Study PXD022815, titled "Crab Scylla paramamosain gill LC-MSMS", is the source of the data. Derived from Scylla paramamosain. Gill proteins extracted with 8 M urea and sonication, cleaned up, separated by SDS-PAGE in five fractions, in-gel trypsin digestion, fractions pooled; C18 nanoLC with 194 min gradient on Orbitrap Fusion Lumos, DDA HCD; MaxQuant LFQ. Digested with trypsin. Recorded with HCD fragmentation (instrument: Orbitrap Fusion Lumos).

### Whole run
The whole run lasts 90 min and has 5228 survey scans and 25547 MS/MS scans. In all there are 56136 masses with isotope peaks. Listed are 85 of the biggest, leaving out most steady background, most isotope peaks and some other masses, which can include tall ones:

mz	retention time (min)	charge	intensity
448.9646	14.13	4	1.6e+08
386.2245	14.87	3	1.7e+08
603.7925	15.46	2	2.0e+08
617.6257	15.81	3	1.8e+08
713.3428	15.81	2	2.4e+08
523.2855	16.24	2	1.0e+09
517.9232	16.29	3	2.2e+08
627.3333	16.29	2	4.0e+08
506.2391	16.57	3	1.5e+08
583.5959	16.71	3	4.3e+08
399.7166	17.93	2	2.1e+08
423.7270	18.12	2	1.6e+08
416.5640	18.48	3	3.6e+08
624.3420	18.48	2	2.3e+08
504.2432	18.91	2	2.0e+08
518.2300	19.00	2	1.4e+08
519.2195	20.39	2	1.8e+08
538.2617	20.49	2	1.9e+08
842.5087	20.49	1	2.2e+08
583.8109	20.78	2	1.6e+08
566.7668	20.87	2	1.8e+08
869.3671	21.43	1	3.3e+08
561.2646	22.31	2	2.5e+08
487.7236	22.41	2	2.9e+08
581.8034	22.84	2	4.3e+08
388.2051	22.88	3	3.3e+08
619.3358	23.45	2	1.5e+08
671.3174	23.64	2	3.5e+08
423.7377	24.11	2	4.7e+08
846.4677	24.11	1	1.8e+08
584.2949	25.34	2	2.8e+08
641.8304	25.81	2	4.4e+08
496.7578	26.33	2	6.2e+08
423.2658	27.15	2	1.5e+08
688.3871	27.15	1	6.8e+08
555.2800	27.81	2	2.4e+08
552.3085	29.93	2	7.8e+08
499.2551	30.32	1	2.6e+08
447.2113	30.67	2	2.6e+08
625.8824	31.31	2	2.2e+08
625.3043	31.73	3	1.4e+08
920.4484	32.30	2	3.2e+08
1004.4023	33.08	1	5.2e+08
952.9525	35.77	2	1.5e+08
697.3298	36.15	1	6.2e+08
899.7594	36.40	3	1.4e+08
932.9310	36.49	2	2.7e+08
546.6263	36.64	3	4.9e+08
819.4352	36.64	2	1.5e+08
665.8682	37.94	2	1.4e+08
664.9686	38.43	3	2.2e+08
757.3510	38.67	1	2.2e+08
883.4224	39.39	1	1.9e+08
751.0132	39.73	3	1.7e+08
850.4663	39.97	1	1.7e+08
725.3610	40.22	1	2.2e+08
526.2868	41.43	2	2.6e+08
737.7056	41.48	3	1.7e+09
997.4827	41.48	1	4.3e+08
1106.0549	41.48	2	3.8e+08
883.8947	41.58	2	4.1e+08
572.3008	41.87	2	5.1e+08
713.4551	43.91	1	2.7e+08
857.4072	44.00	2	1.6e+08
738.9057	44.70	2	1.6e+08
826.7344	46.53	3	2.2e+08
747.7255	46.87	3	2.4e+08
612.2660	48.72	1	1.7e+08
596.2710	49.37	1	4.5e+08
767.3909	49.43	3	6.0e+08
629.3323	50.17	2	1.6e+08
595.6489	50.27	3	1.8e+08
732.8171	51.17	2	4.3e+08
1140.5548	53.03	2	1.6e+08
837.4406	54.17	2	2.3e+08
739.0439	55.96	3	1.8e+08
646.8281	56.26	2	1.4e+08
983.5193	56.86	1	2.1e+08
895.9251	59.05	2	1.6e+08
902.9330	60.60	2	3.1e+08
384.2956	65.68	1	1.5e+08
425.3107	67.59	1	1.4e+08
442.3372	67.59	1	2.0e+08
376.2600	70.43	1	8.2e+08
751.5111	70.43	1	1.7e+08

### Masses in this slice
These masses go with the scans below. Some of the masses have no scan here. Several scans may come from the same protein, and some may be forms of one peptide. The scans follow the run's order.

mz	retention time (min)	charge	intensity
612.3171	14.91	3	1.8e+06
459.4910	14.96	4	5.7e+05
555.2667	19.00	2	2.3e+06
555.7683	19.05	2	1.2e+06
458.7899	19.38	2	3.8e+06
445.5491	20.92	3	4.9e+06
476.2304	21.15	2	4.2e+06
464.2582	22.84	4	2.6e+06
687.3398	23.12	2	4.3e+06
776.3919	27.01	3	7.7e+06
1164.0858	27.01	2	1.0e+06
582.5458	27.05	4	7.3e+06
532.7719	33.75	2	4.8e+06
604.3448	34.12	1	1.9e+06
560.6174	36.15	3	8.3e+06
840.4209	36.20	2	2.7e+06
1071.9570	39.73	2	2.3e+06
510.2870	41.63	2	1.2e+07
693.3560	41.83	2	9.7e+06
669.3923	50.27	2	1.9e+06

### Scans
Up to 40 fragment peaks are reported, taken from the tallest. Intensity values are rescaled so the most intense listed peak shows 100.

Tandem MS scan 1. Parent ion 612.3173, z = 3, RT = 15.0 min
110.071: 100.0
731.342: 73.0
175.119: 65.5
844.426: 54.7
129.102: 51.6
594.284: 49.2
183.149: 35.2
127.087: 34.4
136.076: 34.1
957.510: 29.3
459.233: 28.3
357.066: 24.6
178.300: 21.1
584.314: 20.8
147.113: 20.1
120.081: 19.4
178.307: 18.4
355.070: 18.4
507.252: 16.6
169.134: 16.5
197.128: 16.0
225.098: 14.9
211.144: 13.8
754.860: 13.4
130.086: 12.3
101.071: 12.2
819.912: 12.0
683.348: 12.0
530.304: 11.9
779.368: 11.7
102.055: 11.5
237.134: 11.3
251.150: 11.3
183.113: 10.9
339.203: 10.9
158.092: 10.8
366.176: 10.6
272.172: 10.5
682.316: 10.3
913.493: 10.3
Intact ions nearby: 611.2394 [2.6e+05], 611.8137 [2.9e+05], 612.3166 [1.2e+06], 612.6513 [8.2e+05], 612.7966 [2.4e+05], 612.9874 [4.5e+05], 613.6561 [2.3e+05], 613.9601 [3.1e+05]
Interpretation: VPLQSESHLIHSGSTSR [90%]
What each peak is:
- y1 +R, 175.119
- y5, 507.252
- y6 +S, 594.284
- y7 +H, 731.342
- y7++, 366.176
- y8 +I, 844.426
- y9 +L, 957.510
- y15++, 819.912
- b2 +VP, 197.128
- y1-NH3, 158.092
- y14-NH3++, 754.860
- a2, 169.134
- internal PL-CO, 183.149
- internal PL, 211.144
- internal SH, 225.098
- internal HL, 251.150
- internal PLQ, 339.203
- imm(Q), 101.071
- imm(E), 102.055
- imm(H), 110.071

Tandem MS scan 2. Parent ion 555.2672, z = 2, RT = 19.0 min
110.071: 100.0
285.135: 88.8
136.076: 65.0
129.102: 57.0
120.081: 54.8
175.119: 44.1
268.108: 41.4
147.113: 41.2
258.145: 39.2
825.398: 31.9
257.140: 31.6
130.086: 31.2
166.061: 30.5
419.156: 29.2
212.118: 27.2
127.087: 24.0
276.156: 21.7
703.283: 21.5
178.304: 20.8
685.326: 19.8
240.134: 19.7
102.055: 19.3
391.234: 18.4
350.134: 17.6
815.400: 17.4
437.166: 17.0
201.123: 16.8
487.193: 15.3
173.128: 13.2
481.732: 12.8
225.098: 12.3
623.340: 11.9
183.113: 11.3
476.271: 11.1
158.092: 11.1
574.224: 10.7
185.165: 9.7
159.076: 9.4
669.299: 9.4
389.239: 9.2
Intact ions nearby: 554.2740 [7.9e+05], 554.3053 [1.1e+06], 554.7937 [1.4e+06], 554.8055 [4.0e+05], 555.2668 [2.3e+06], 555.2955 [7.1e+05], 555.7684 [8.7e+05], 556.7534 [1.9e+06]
Interpretation: FHSDFSIEK [99%]
What each peak is:
- y1 +K, 147.113
- y2 +E, 276.156
- y3 +I, 389.239
- y4 +S, 476.271
- y5 +F, 623.340
- y7 +SD, 825.398
- y8++ +H, 481.732
- b2 +FH, 285.135
- b4 +SD, 487.193
- y1-H2O, 129.102
- y1-NH3, 130.086
- y2-H2O, 258.145
- b6-H2O, 703.283
- a2, 257.140
- internal SI-CO, 173.128
- internal SI-H2O, 183.113
- internal SI, 201.123
- internal HS, 225.098
- internal SDF, 350.134
- internal SDFS, 437.166
- imm(E), 102.055
- imm(H), 110.071
- imm(F), 120.081

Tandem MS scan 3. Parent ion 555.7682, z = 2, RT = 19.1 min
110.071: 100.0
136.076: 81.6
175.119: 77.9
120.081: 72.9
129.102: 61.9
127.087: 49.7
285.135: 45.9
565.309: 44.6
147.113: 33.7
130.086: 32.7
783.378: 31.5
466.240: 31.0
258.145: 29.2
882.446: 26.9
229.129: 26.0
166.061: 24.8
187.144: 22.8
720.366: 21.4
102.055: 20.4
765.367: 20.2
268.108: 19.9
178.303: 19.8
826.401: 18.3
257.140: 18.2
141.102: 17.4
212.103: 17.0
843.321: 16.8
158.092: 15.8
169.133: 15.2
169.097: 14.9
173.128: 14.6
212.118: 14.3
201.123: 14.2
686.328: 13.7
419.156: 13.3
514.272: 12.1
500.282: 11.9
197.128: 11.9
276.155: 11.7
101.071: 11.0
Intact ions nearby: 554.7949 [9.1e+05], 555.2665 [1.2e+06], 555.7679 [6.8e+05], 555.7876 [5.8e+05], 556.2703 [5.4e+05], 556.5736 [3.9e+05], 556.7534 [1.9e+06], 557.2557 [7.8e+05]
Interpretation: FHSDFSIEK at M+1 [55%]
What each peak is:
- y1 +K, 147.113
- y2 +E, 276.155
- b2 +FH, 285.135
- y1-H2O, 129.102
- y1-NH3, 130.086
- y2-H2O, 258.145
- y6-H2O, 720.366
- a2, 257.140
- imm(E), 102.055
- imm(H), 110.071
- imm(F), 120.081

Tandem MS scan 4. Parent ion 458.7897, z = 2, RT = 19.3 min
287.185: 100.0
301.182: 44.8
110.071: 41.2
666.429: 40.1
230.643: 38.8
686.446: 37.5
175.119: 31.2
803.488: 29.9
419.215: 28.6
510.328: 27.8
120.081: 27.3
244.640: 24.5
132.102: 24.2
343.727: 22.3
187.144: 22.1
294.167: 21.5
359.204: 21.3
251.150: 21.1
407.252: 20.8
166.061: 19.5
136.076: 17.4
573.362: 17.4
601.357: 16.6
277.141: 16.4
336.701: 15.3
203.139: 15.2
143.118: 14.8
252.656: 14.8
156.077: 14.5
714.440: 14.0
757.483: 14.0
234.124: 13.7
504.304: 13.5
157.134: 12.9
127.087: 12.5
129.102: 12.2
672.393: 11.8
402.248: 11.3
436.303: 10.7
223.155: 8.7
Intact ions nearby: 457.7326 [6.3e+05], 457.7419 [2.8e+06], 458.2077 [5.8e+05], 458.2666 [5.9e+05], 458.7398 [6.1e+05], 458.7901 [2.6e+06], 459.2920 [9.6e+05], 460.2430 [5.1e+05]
Interpretation: IHRPPIAL [99%]
What each peak is:
- y1 +L, 132.102
- y2 +A, 203.139
- y5 +PPI, 510.328
- y6 +R, 666.429
- y7 +H, 803.488
- y7++, 402.248
- b2 +IH, 251.150
- b3 +R, 407.252
- b4 +P, 504.304
- b4++, 252.656
- b5 +P, 601.357
- b5++, 301.182
- b6 +I, 714.440
- a2, 223.155
- a5, 573.362
- a6, 686.446
- imm(H), 110.071

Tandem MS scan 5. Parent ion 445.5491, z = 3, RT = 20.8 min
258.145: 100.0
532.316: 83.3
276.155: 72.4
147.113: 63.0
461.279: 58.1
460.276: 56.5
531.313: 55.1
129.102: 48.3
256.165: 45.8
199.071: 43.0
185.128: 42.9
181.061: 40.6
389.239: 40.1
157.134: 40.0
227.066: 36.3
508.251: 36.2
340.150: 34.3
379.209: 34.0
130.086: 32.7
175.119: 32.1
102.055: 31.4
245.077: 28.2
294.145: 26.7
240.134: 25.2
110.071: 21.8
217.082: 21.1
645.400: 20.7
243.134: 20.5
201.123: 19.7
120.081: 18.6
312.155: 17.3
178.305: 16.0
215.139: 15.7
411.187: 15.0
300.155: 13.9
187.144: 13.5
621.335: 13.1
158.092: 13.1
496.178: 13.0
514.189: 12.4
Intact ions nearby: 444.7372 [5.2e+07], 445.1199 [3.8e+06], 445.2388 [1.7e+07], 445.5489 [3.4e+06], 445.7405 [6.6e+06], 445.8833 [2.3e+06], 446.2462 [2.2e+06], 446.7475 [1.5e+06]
Interpretation: SSDHSVTLEGFR [90%]
What each peak is:
- y1 +R, 175.119
- y3 +GF, 379.209
- y4 +E, 508.251
- y5 +L, 621.335
- b5, 514.189
- y1-NH3, 158.092
- b5-H2O, 496.178
- imm(E), 102.055
- imm(H), 110.071
- imm(F), 120.081

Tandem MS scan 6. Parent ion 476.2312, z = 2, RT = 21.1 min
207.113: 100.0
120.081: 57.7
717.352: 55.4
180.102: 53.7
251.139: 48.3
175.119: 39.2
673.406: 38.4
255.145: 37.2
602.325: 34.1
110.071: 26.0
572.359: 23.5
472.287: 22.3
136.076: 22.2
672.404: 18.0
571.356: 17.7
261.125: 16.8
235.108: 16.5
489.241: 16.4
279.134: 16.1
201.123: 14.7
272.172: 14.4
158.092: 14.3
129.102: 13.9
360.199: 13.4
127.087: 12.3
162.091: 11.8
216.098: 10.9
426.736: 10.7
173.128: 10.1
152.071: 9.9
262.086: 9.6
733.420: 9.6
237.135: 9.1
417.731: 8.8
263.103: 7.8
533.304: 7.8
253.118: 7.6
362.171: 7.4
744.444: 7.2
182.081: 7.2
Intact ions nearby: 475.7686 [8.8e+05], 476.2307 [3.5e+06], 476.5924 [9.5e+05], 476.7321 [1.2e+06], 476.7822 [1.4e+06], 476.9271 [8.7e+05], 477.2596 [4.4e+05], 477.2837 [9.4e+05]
Interpretation: SFDLENAR [99%]
What each peak is:
- y1 +R, 175.119
- y3 +NA, 360.199
- y4 +E, 489.241
- y5 +L, 602.325
- y6 +D, 717.352
- b2 +SF, 235.108
- y1-NH3, 158.092
- a2, 207.113
- imm(F), 120.081

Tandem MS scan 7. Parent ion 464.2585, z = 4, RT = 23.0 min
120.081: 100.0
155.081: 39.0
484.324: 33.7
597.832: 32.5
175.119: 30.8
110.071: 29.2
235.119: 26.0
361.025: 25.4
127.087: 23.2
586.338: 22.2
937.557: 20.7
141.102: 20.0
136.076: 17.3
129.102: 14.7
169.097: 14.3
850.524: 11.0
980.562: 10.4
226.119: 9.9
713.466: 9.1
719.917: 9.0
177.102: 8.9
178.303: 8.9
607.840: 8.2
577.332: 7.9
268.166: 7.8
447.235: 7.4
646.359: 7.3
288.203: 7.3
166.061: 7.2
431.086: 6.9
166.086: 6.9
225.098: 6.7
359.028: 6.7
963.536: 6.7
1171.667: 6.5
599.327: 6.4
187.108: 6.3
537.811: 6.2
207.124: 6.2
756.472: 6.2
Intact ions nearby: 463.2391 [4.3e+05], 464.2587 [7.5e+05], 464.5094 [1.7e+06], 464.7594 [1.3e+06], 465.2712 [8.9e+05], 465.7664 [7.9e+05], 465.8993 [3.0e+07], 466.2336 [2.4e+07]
Interpretation: unknown

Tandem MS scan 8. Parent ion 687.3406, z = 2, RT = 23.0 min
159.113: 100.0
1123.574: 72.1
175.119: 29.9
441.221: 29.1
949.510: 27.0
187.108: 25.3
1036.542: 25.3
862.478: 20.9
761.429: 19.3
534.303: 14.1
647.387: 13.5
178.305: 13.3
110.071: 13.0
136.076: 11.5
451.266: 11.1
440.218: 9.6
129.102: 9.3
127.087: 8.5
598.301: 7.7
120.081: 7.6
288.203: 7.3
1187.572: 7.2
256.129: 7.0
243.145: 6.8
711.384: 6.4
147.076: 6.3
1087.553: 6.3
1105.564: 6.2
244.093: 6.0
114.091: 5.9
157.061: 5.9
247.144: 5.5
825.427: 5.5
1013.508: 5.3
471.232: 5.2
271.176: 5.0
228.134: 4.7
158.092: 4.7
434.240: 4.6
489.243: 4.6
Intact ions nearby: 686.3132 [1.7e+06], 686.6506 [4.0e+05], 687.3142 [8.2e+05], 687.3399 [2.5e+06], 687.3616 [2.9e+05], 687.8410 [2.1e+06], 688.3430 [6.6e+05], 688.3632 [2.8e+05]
Interpretation: SVSSSTNLM(+15.99)YIR [99%]
What each peak is:
- y1 +R, 175.119
- y2 +I, 288.203
- y3 +Y, 451.266
- y4 +M(+15.99), 598.301
- y5 +L, 711.384
- y6 +N, 825.427
- y8 +ST, 1013.508
- y10 +SS, 1187.572
- b2 +SV, 187.108
- y1-NH3, 158.092
- y2-NH3, 271.176
- y3-NH3, 434.240
- y4-CH4SO, 534.303
- y5-CH4SO, 647.387
- y6-CH4SO, 761.429
- y7-CH4SO, 862.478
- y8-CH4SO, 949.510
- y9-CH4SO, 1036.542
- y10-CH4SO, 1123.574
- b3-H2O, 256.129
- a2, 159.113
- internal NL, 228.134
- imm(Y), 136.076

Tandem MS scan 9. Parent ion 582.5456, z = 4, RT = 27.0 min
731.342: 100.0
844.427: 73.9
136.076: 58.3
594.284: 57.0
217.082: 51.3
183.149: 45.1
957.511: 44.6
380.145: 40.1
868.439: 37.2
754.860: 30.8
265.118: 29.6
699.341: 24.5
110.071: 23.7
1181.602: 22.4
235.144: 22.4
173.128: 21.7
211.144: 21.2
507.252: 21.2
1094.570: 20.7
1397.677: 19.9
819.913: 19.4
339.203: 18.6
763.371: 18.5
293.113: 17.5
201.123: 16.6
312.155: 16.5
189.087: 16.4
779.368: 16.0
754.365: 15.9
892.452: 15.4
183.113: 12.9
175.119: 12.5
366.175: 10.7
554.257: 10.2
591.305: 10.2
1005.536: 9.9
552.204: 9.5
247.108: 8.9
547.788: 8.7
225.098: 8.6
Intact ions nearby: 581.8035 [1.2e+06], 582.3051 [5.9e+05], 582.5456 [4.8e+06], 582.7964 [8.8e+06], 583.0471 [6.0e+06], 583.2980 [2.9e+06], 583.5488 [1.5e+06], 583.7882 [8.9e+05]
Against scan 1, the neutral mass is about 492.22 Da heavier. The peaks in common include that scan's y1, y5, y6, y7, y7++, y8, y9 and y15++.
Interpretation: ISEYVPLQSESHLIHSGSTSR [99%]
What each peak is:
- y1 +R, 175.119
- y5, 507.252
- y6 +S, 594.284
- y7 +H, 731.342
- y7++, 366.175
- y8 +I, 844.427
- y9 +L, 957.511
- y10 +H, 1094.570
- y10++, 547.788
- y11 +S, 1181.602
- y11++, 591.305
- y13 +SE, 1397.677
- y13++, 699.341
- y14++ +Q, 763.371
- y15++ +L, 819.913
- y16++ +P, 868.439
- b2 +IS, 201.123
- y14-H2O++, 754.365
- y14-NH3++, 754.860
- b2-H2O, 183.113
- b3-H2O, 312.155
- a2, 173.128
- internal PL-CO, 183.149
- internal ST, 189.087
- internal PL, 211.144
- internal SE, 217.082
- internal SH, 225.098
- internal EY-CO, 265.118
- internal EY, 293.113
- internal PLQ, 339.203
- internal SEY, 380.145
- imm(H), 110.071
- imm(Y), 136.076

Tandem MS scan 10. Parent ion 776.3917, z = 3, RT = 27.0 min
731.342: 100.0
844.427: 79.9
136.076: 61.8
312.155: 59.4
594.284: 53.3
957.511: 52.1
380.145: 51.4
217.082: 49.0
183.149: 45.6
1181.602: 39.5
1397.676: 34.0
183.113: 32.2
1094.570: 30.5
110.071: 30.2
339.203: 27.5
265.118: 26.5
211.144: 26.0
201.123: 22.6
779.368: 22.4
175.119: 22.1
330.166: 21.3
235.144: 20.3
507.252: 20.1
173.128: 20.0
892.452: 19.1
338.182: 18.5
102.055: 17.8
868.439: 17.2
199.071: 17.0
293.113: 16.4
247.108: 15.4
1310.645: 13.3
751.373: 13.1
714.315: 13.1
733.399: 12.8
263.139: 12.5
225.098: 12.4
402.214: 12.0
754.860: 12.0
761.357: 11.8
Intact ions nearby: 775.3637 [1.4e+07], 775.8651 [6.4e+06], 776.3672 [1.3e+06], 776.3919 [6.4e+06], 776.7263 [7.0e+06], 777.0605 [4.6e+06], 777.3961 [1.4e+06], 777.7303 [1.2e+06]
The same neutral mass as scan 9, in a different charge state and at about the same time. The peaks in common include that scan's y6, y7, y8, y9, y10, y11, y13 and y16++.
Interpretation: ISEYVPLQSESHLIHSGSTSR [99%]
What each peak is:
- y1 +R, 175.119
- y5, 507.252
- y6 +S, 594.284
- y7 +H, 731.342
- y8 +I, 844.427
- y9 +L, 957.511
- y10 +H, 1094.570
- y11 +S, 1181.602
- y12 +E, 1310.645
- y13 +S, 1397.676
- y16++ +PLQ, 868.439
- b2 +IS, 201.123
- b3 +E, 330.166
- y7-NH3, 714.315
- y14-NH3++, 754.860
- b2-H2O, 183.113
- b3-H2O, 312.155
- a2, 173.128
- internal PL-CO, 183.149
- internal SE-H2O, 199.071
- internal PL, 211.144
- internal SE, 217.082
- internal SH, 225.098
- internal YV-CO, 235.144
- internal YV, 263.139
- internal EY-CO, 265.118
- internal EY, 293.113
- internal SHL, 338.182
- internal PLQ, 339.203
- internal SEY, 380.145
- imm(E), 102.055
- imm(H), 110.071
- imm(Y), 136.076

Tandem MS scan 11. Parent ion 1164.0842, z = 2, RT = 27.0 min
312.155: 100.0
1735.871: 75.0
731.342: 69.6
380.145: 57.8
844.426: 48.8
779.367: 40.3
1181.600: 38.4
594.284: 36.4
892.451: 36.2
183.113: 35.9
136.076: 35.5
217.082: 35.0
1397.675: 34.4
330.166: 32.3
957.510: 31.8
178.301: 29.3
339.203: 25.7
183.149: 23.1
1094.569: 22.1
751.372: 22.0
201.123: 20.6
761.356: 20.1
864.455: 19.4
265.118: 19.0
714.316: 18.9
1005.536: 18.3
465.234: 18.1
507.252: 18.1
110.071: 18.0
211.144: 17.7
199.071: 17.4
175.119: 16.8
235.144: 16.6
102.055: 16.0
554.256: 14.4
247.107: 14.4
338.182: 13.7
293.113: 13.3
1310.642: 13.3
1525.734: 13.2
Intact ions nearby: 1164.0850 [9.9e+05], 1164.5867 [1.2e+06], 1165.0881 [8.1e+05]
The same neutral mass as scan 9, at another charge and at about the same time. Recurring here: scan 9's y5, y6, y7, y8, y9, y10, y11 and y13.
Interpretation: ISEYVPLQSESHLIHSGSTSR [99%]
What each peak is:
- y1 +R, 175.119
- y5, 507.252
- y6 +S, 594.284
- y7 +H, 731.342
- y8 +I, 844.426
- y9 +L, 957.510
- y10 +H, 1094.569
- y11 +S, 1181.600
- y12 +E, 1310.642
- y13 +S, 1397.675
- y14 +Q, 1525.734
- y16 +PL, 1735.871
- b2 +IS, 201.123
- b3 +E, 330.166
- y7-NH3, 714.316
- b2-H2O, 183.113
- b3-H2O, 312.155
- internal PL-CO, 183.149
- internal SE-H2O, 199.071
- internal PL, 211.144
- internal SE, 217.082
- internal EY-CO, 265.118
- internal EY, 293.113
- internal SHL, 338.182
- internal PLQ, 339.203
- internal SEY, 380.145
- imm(E), 102.055
- imm(H), 110.071
- imm(Y), 136.076

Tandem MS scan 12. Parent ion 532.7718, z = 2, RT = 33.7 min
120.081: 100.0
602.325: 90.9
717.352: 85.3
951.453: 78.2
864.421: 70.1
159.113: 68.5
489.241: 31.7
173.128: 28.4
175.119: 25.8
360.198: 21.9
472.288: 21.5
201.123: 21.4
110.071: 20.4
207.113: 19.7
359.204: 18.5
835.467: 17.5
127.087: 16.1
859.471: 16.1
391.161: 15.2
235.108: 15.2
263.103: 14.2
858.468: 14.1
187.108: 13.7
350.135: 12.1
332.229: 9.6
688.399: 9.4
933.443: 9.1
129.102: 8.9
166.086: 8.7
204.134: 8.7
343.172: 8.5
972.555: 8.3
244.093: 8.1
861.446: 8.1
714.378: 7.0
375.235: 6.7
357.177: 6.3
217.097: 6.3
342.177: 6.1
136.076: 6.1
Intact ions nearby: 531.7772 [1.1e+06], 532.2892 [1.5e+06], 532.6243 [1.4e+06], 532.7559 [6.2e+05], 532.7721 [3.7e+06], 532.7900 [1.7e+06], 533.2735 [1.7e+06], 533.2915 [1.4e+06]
Compared with scan 6, the neutral mass is about 113.08 Da heavier. The peaks in common include that scan's y1, y3, y4, y5 and y6.
Interpretation: LSFDLENAR [99%]
What each peak is:
- y1 +R, 175.119
- y3 +NA, 360.198
- y4 +E, 489.241
- y5 +L, 602.325
- y6 +D, 717.352
- y7 +F, 864.421
- y8 +S, 951.453
- b2 +LS, 201.123
- y3-NH3, 343.172
- y8-H2O, 933.443
- a2, 173.128
- internal SF-CO, 207.113
- internal SF-H2O, 217.097
- internal SF, 235.108
- internal EN, 244.093
- internal FD, 263.103
- internal SFD, 350.135
- internal LEN, 357.177
- imm(F), 120.081

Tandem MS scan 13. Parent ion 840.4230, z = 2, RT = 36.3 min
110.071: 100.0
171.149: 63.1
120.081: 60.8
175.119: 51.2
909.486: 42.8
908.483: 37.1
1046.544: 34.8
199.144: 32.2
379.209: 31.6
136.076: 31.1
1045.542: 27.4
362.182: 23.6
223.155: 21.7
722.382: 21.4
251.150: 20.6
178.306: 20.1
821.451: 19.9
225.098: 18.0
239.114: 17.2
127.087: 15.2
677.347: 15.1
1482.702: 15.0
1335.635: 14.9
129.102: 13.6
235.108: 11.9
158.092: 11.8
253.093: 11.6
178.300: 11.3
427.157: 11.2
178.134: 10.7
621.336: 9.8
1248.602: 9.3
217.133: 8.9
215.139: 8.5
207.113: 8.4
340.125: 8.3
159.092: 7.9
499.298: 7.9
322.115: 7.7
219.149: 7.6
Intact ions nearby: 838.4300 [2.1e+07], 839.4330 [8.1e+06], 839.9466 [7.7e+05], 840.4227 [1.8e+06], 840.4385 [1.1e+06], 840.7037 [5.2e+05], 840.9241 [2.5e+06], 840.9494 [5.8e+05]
Compared with scan 5, the neutral mass is about 345.21 Da heavier. Shared peaks include scan 5's y1, y3 and y5.
Interpretation: VVFSSDHSVTLEGFR [99%]
What each peak is:
- y1 +R, 175.119
- y3 +GF, 379.209
- y5 +LE, 621.336
- y6 +T, 722.382
- y7 +V, 821.451
- y8 +S, 908.483
- y9 +H, 1045.542
- b2 +VV, 199.144
- y1-NH3, 158.092
- y3-NH3, 362.182
- a2, 171.149
- internal FS-CO, 207.113
- internal TL, 215.139
- internal HS, 225.098
- internal FS, 235.108
- internal DH, 253.093
- internal SDH-H2O, 322.115
- internal SDH, 340.125
- internal SSDH, 427.157
- imm(H), 110.071
- imm(F), 120.081
- y8 M+1, 909.486
- y9 M+1, 1046.544

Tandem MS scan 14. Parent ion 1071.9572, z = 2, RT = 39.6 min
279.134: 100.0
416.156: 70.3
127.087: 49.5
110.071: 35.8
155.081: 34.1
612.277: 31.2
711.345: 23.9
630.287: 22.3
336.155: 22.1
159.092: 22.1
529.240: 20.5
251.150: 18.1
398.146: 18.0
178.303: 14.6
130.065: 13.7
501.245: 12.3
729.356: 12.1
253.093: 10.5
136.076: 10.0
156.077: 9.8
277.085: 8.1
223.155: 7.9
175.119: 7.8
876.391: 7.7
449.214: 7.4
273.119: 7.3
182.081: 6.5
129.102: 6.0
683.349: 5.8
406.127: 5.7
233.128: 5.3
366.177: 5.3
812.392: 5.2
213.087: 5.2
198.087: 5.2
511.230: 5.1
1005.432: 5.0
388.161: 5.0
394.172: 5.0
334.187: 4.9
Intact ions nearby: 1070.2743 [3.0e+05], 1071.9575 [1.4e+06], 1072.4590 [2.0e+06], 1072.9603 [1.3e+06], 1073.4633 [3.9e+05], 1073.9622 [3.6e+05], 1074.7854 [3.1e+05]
Interpretation: YDHLTVM(+15.99)EEQSGQSWGPY [99%]
What each peak is:
- y1 +Y, 182.081
- y2 +P, 279.134
- y3 +G, 336.155
- b3 +YDH, 416.156
- b4 +L, 529.240
- b5 +T, 630.287
- b6 +V, 729.356
- b7 +M(+15.99), 876.391
- b8 +E, 1005.432
- b3-H2O, 398.146
- b4-H2O, 511.230
- b5-H2O, 612.277
- b6-H2O, 711.345
- b7-CH4SO, 812.392
- a3, 388.161
- a4, 501.245
- internal GP-CO, 127.087
- internal GP, 155.081
- internal HL-CO, 223.155
- internal HL, 251.150
- internal DH, 253.093
- internal QSG, 273.119
- internal M(+15.99)E, 277.085
- internal DHL, 366.177
- internal M(+15.99)EE, 406.127
- imm(H), 110.071
- imm(Y), 136.076
- imm(W), 159.092

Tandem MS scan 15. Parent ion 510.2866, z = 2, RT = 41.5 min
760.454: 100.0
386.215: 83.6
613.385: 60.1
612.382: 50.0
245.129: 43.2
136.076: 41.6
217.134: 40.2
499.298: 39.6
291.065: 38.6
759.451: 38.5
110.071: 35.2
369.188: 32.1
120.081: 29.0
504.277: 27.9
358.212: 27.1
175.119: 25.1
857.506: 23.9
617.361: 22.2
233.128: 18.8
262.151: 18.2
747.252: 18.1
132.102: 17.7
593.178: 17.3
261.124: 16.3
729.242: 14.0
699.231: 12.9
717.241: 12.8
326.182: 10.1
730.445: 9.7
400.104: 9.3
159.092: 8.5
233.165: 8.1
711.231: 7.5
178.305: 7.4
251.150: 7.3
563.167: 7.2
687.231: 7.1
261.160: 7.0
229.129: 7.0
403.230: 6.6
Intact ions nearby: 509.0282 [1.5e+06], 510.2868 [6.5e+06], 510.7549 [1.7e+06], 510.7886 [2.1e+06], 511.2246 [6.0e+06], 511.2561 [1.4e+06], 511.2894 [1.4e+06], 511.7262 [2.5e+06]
Interpretation: YPFLLPGGR [99%]
What each peak is:
- y1 +R, 175.119
- y4 +PGG, 386.215
- y5 +L, 499.298
- y6 +L, 612.382
- y7 +F, 759.451
- b2 +YP, 261.124
- y4-NH3, 369.188
- a2, 233.128
- internal PFL, 358.212
- imm(F), 120.081
- imm(Y), 136.076

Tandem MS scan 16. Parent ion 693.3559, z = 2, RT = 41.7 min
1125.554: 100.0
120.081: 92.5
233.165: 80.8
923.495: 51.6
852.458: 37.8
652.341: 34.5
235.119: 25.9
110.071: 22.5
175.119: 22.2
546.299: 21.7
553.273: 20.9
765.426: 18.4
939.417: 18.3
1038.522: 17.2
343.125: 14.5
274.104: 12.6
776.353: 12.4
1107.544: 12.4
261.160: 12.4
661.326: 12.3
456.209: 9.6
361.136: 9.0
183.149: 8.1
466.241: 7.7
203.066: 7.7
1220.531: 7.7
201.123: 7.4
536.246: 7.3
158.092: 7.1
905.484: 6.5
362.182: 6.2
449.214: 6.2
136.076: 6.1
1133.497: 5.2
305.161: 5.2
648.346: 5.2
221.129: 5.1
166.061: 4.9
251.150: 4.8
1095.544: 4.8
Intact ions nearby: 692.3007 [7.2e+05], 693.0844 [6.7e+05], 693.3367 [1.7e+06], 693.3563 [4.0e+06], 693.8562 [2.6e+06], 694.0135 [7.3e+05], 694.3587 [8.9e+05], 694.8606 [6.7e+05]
Interpretation: FISDASIVSSGFR [99%]
What each peak is:
- y1 +R, 175.119
- y4 +SGF, 466.241
- y5 +S, 553.273
- y6 +V, 652.341
- y7 +I, 765.426
- y8 +S, 852.458
- y9 +A, 923.495
- y10 +D, 1038.522
- y11 +S, 1125.554
- b2 +FI, 261.160
- y1-NH3, 158.092
- y2-NH3, 305.161
- y3-NH3, 362.182
- y4-NH3, 449.214
- y5-NH3, 536.246
- y9-H2O, 905.484
- y11-H2O, 1107.544
- a2, 233.165
- internal IS, 201.123
- internal SD, 203.066
- internal SDA, 274.104
- internal SDAS, 361.136
- imm(F), 120.081

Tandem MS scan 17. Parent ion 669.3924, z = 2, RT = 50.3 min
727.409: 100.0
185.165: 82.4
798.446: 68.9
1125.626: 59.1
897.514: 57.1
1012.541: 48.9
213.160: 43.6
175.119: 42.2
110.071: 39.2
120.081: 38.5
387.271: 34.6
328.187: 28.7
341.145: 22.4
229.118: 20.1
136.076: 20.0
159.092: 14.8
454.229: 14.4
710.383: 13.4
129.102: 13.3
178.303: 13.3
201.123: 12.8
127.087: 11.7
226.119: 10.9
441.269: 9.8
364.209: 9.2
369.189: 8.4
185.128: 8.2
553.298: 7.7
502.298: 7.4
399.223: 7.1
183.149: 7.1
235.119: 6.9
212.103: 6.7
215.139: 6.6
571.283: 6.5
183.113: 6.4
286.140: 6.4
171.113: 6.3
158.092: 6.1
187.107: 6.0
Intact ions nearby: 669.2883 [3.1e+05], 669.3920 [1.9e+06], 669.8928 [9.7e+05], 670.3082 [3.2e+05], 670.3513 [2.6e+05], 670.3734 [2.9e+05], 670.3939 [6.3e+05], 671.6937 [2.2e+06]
Interpretation: LVLDVAPQDLVR [99%]
What each peak is:
- y1 +R, 175.119
- y3 +LV, 387.271
- y4 +D, 502.298
- y6 +PQ, 727.409
- y6++, 364.209
- y7 +A, 798.446
- y8 +V, 897.514
- y9 +D, 1012.541
- y10 +L, 1125.626
- b2 +LV, 213.160
- b4 +LD, 441.269
- y1-NH3, 158.092
- y6-NH3, 710.383
- a2, 185.165
- internal VA, 171.113
- internal LD-CO, 201.123
- internal PQ, 226.119
- internal LD, 229.118
- internal DVA, 286.140
- internal VLD, 328.187
- internal PQD, 341.145
- internal LDVA, 399.223
- internal PQDL, 454.229
- internal PQDLV, 553.298

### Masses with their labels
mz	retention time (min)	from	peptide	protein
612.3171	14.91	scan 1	VPLQSESHLIHSGSTSR	Cubilin (A0AAW0URK2)
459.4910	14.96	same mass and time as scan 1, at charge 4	VPLQSESHLIHSGSTSR	Cubilin (A0AAW0URK2)
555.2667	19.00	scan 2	FHSDFSIEK	Cubilin (A0AAW0URK2)
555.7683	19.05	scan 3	FHSDFSIEK at M+1 (uncertain)	Cubilin (A0AAW0URK2), if the peptide is right
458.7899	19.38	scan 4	IHRPPIAL	Large ribosomal subunit protein eL18 (A0AAW0UBG5)
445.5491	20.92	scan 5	SSDHSVTLEGFR	Cubilin (A0AAW0URK2)
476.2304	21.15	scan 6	SFDLENAR	Cubilin (A0AAW0URK2)
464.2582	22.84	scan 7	unassigned	-
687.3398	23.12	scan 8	SVSSSTNLM(+15.99)YIR	Cubilin (A0AAW0URK2)
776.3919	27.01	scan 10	ISEYVPLQSESHLIHSGSTSR	Cubilin (A0AAW0URK2)
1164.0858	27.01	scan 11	ISEYVPLQSESHLIHSGSTSR	Cubilin (A0AAW0URK2)
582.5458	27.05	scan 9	ISEYVPLQSESHLIHSGSTSR	Cubilin (A0AAW0URK2)
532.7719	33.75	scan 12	LSFDLENAR	Cubilin (A0AAW0URK2)
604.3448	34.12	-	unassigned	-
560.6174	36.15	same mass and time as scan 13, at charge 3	VVFSSDHSVTLEGFR	Cubilin (A0AAW0URK2)
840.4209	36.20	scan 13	VVFSSDHSVTLEGFR	Cubilin (A0AAW0URK2)
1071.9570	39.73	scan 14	YDHLTVM(+15.99)EEQSGQSWGPY	Cubilin (A0AAW0URK2)
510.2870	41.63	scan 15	YPFLLPGGR	Cubilin (A0AAW0URK2)
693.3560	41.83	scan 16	FISDASIVSSGFR	Cubilin (A0AAW0URK2)
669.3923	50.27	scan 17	LVLDVAPQDLVR	Presequence protease, mitochondrial (A0AAW0U474)

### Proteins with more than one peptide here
- Scans 1, 2, 5, 6, 8, 9, 10, 11, 12, 13, 14, 15 and 16: 11 peptides of Cubilin (O3P69_001286, A0AAW0URK2). These scans cover residues 3732-3740, 3744-3761, 3780-3788, 3893-3907, 4010-4021, 4108-4137 and 4171-4183 of its 4429 residues. Scan 3 may belong here too.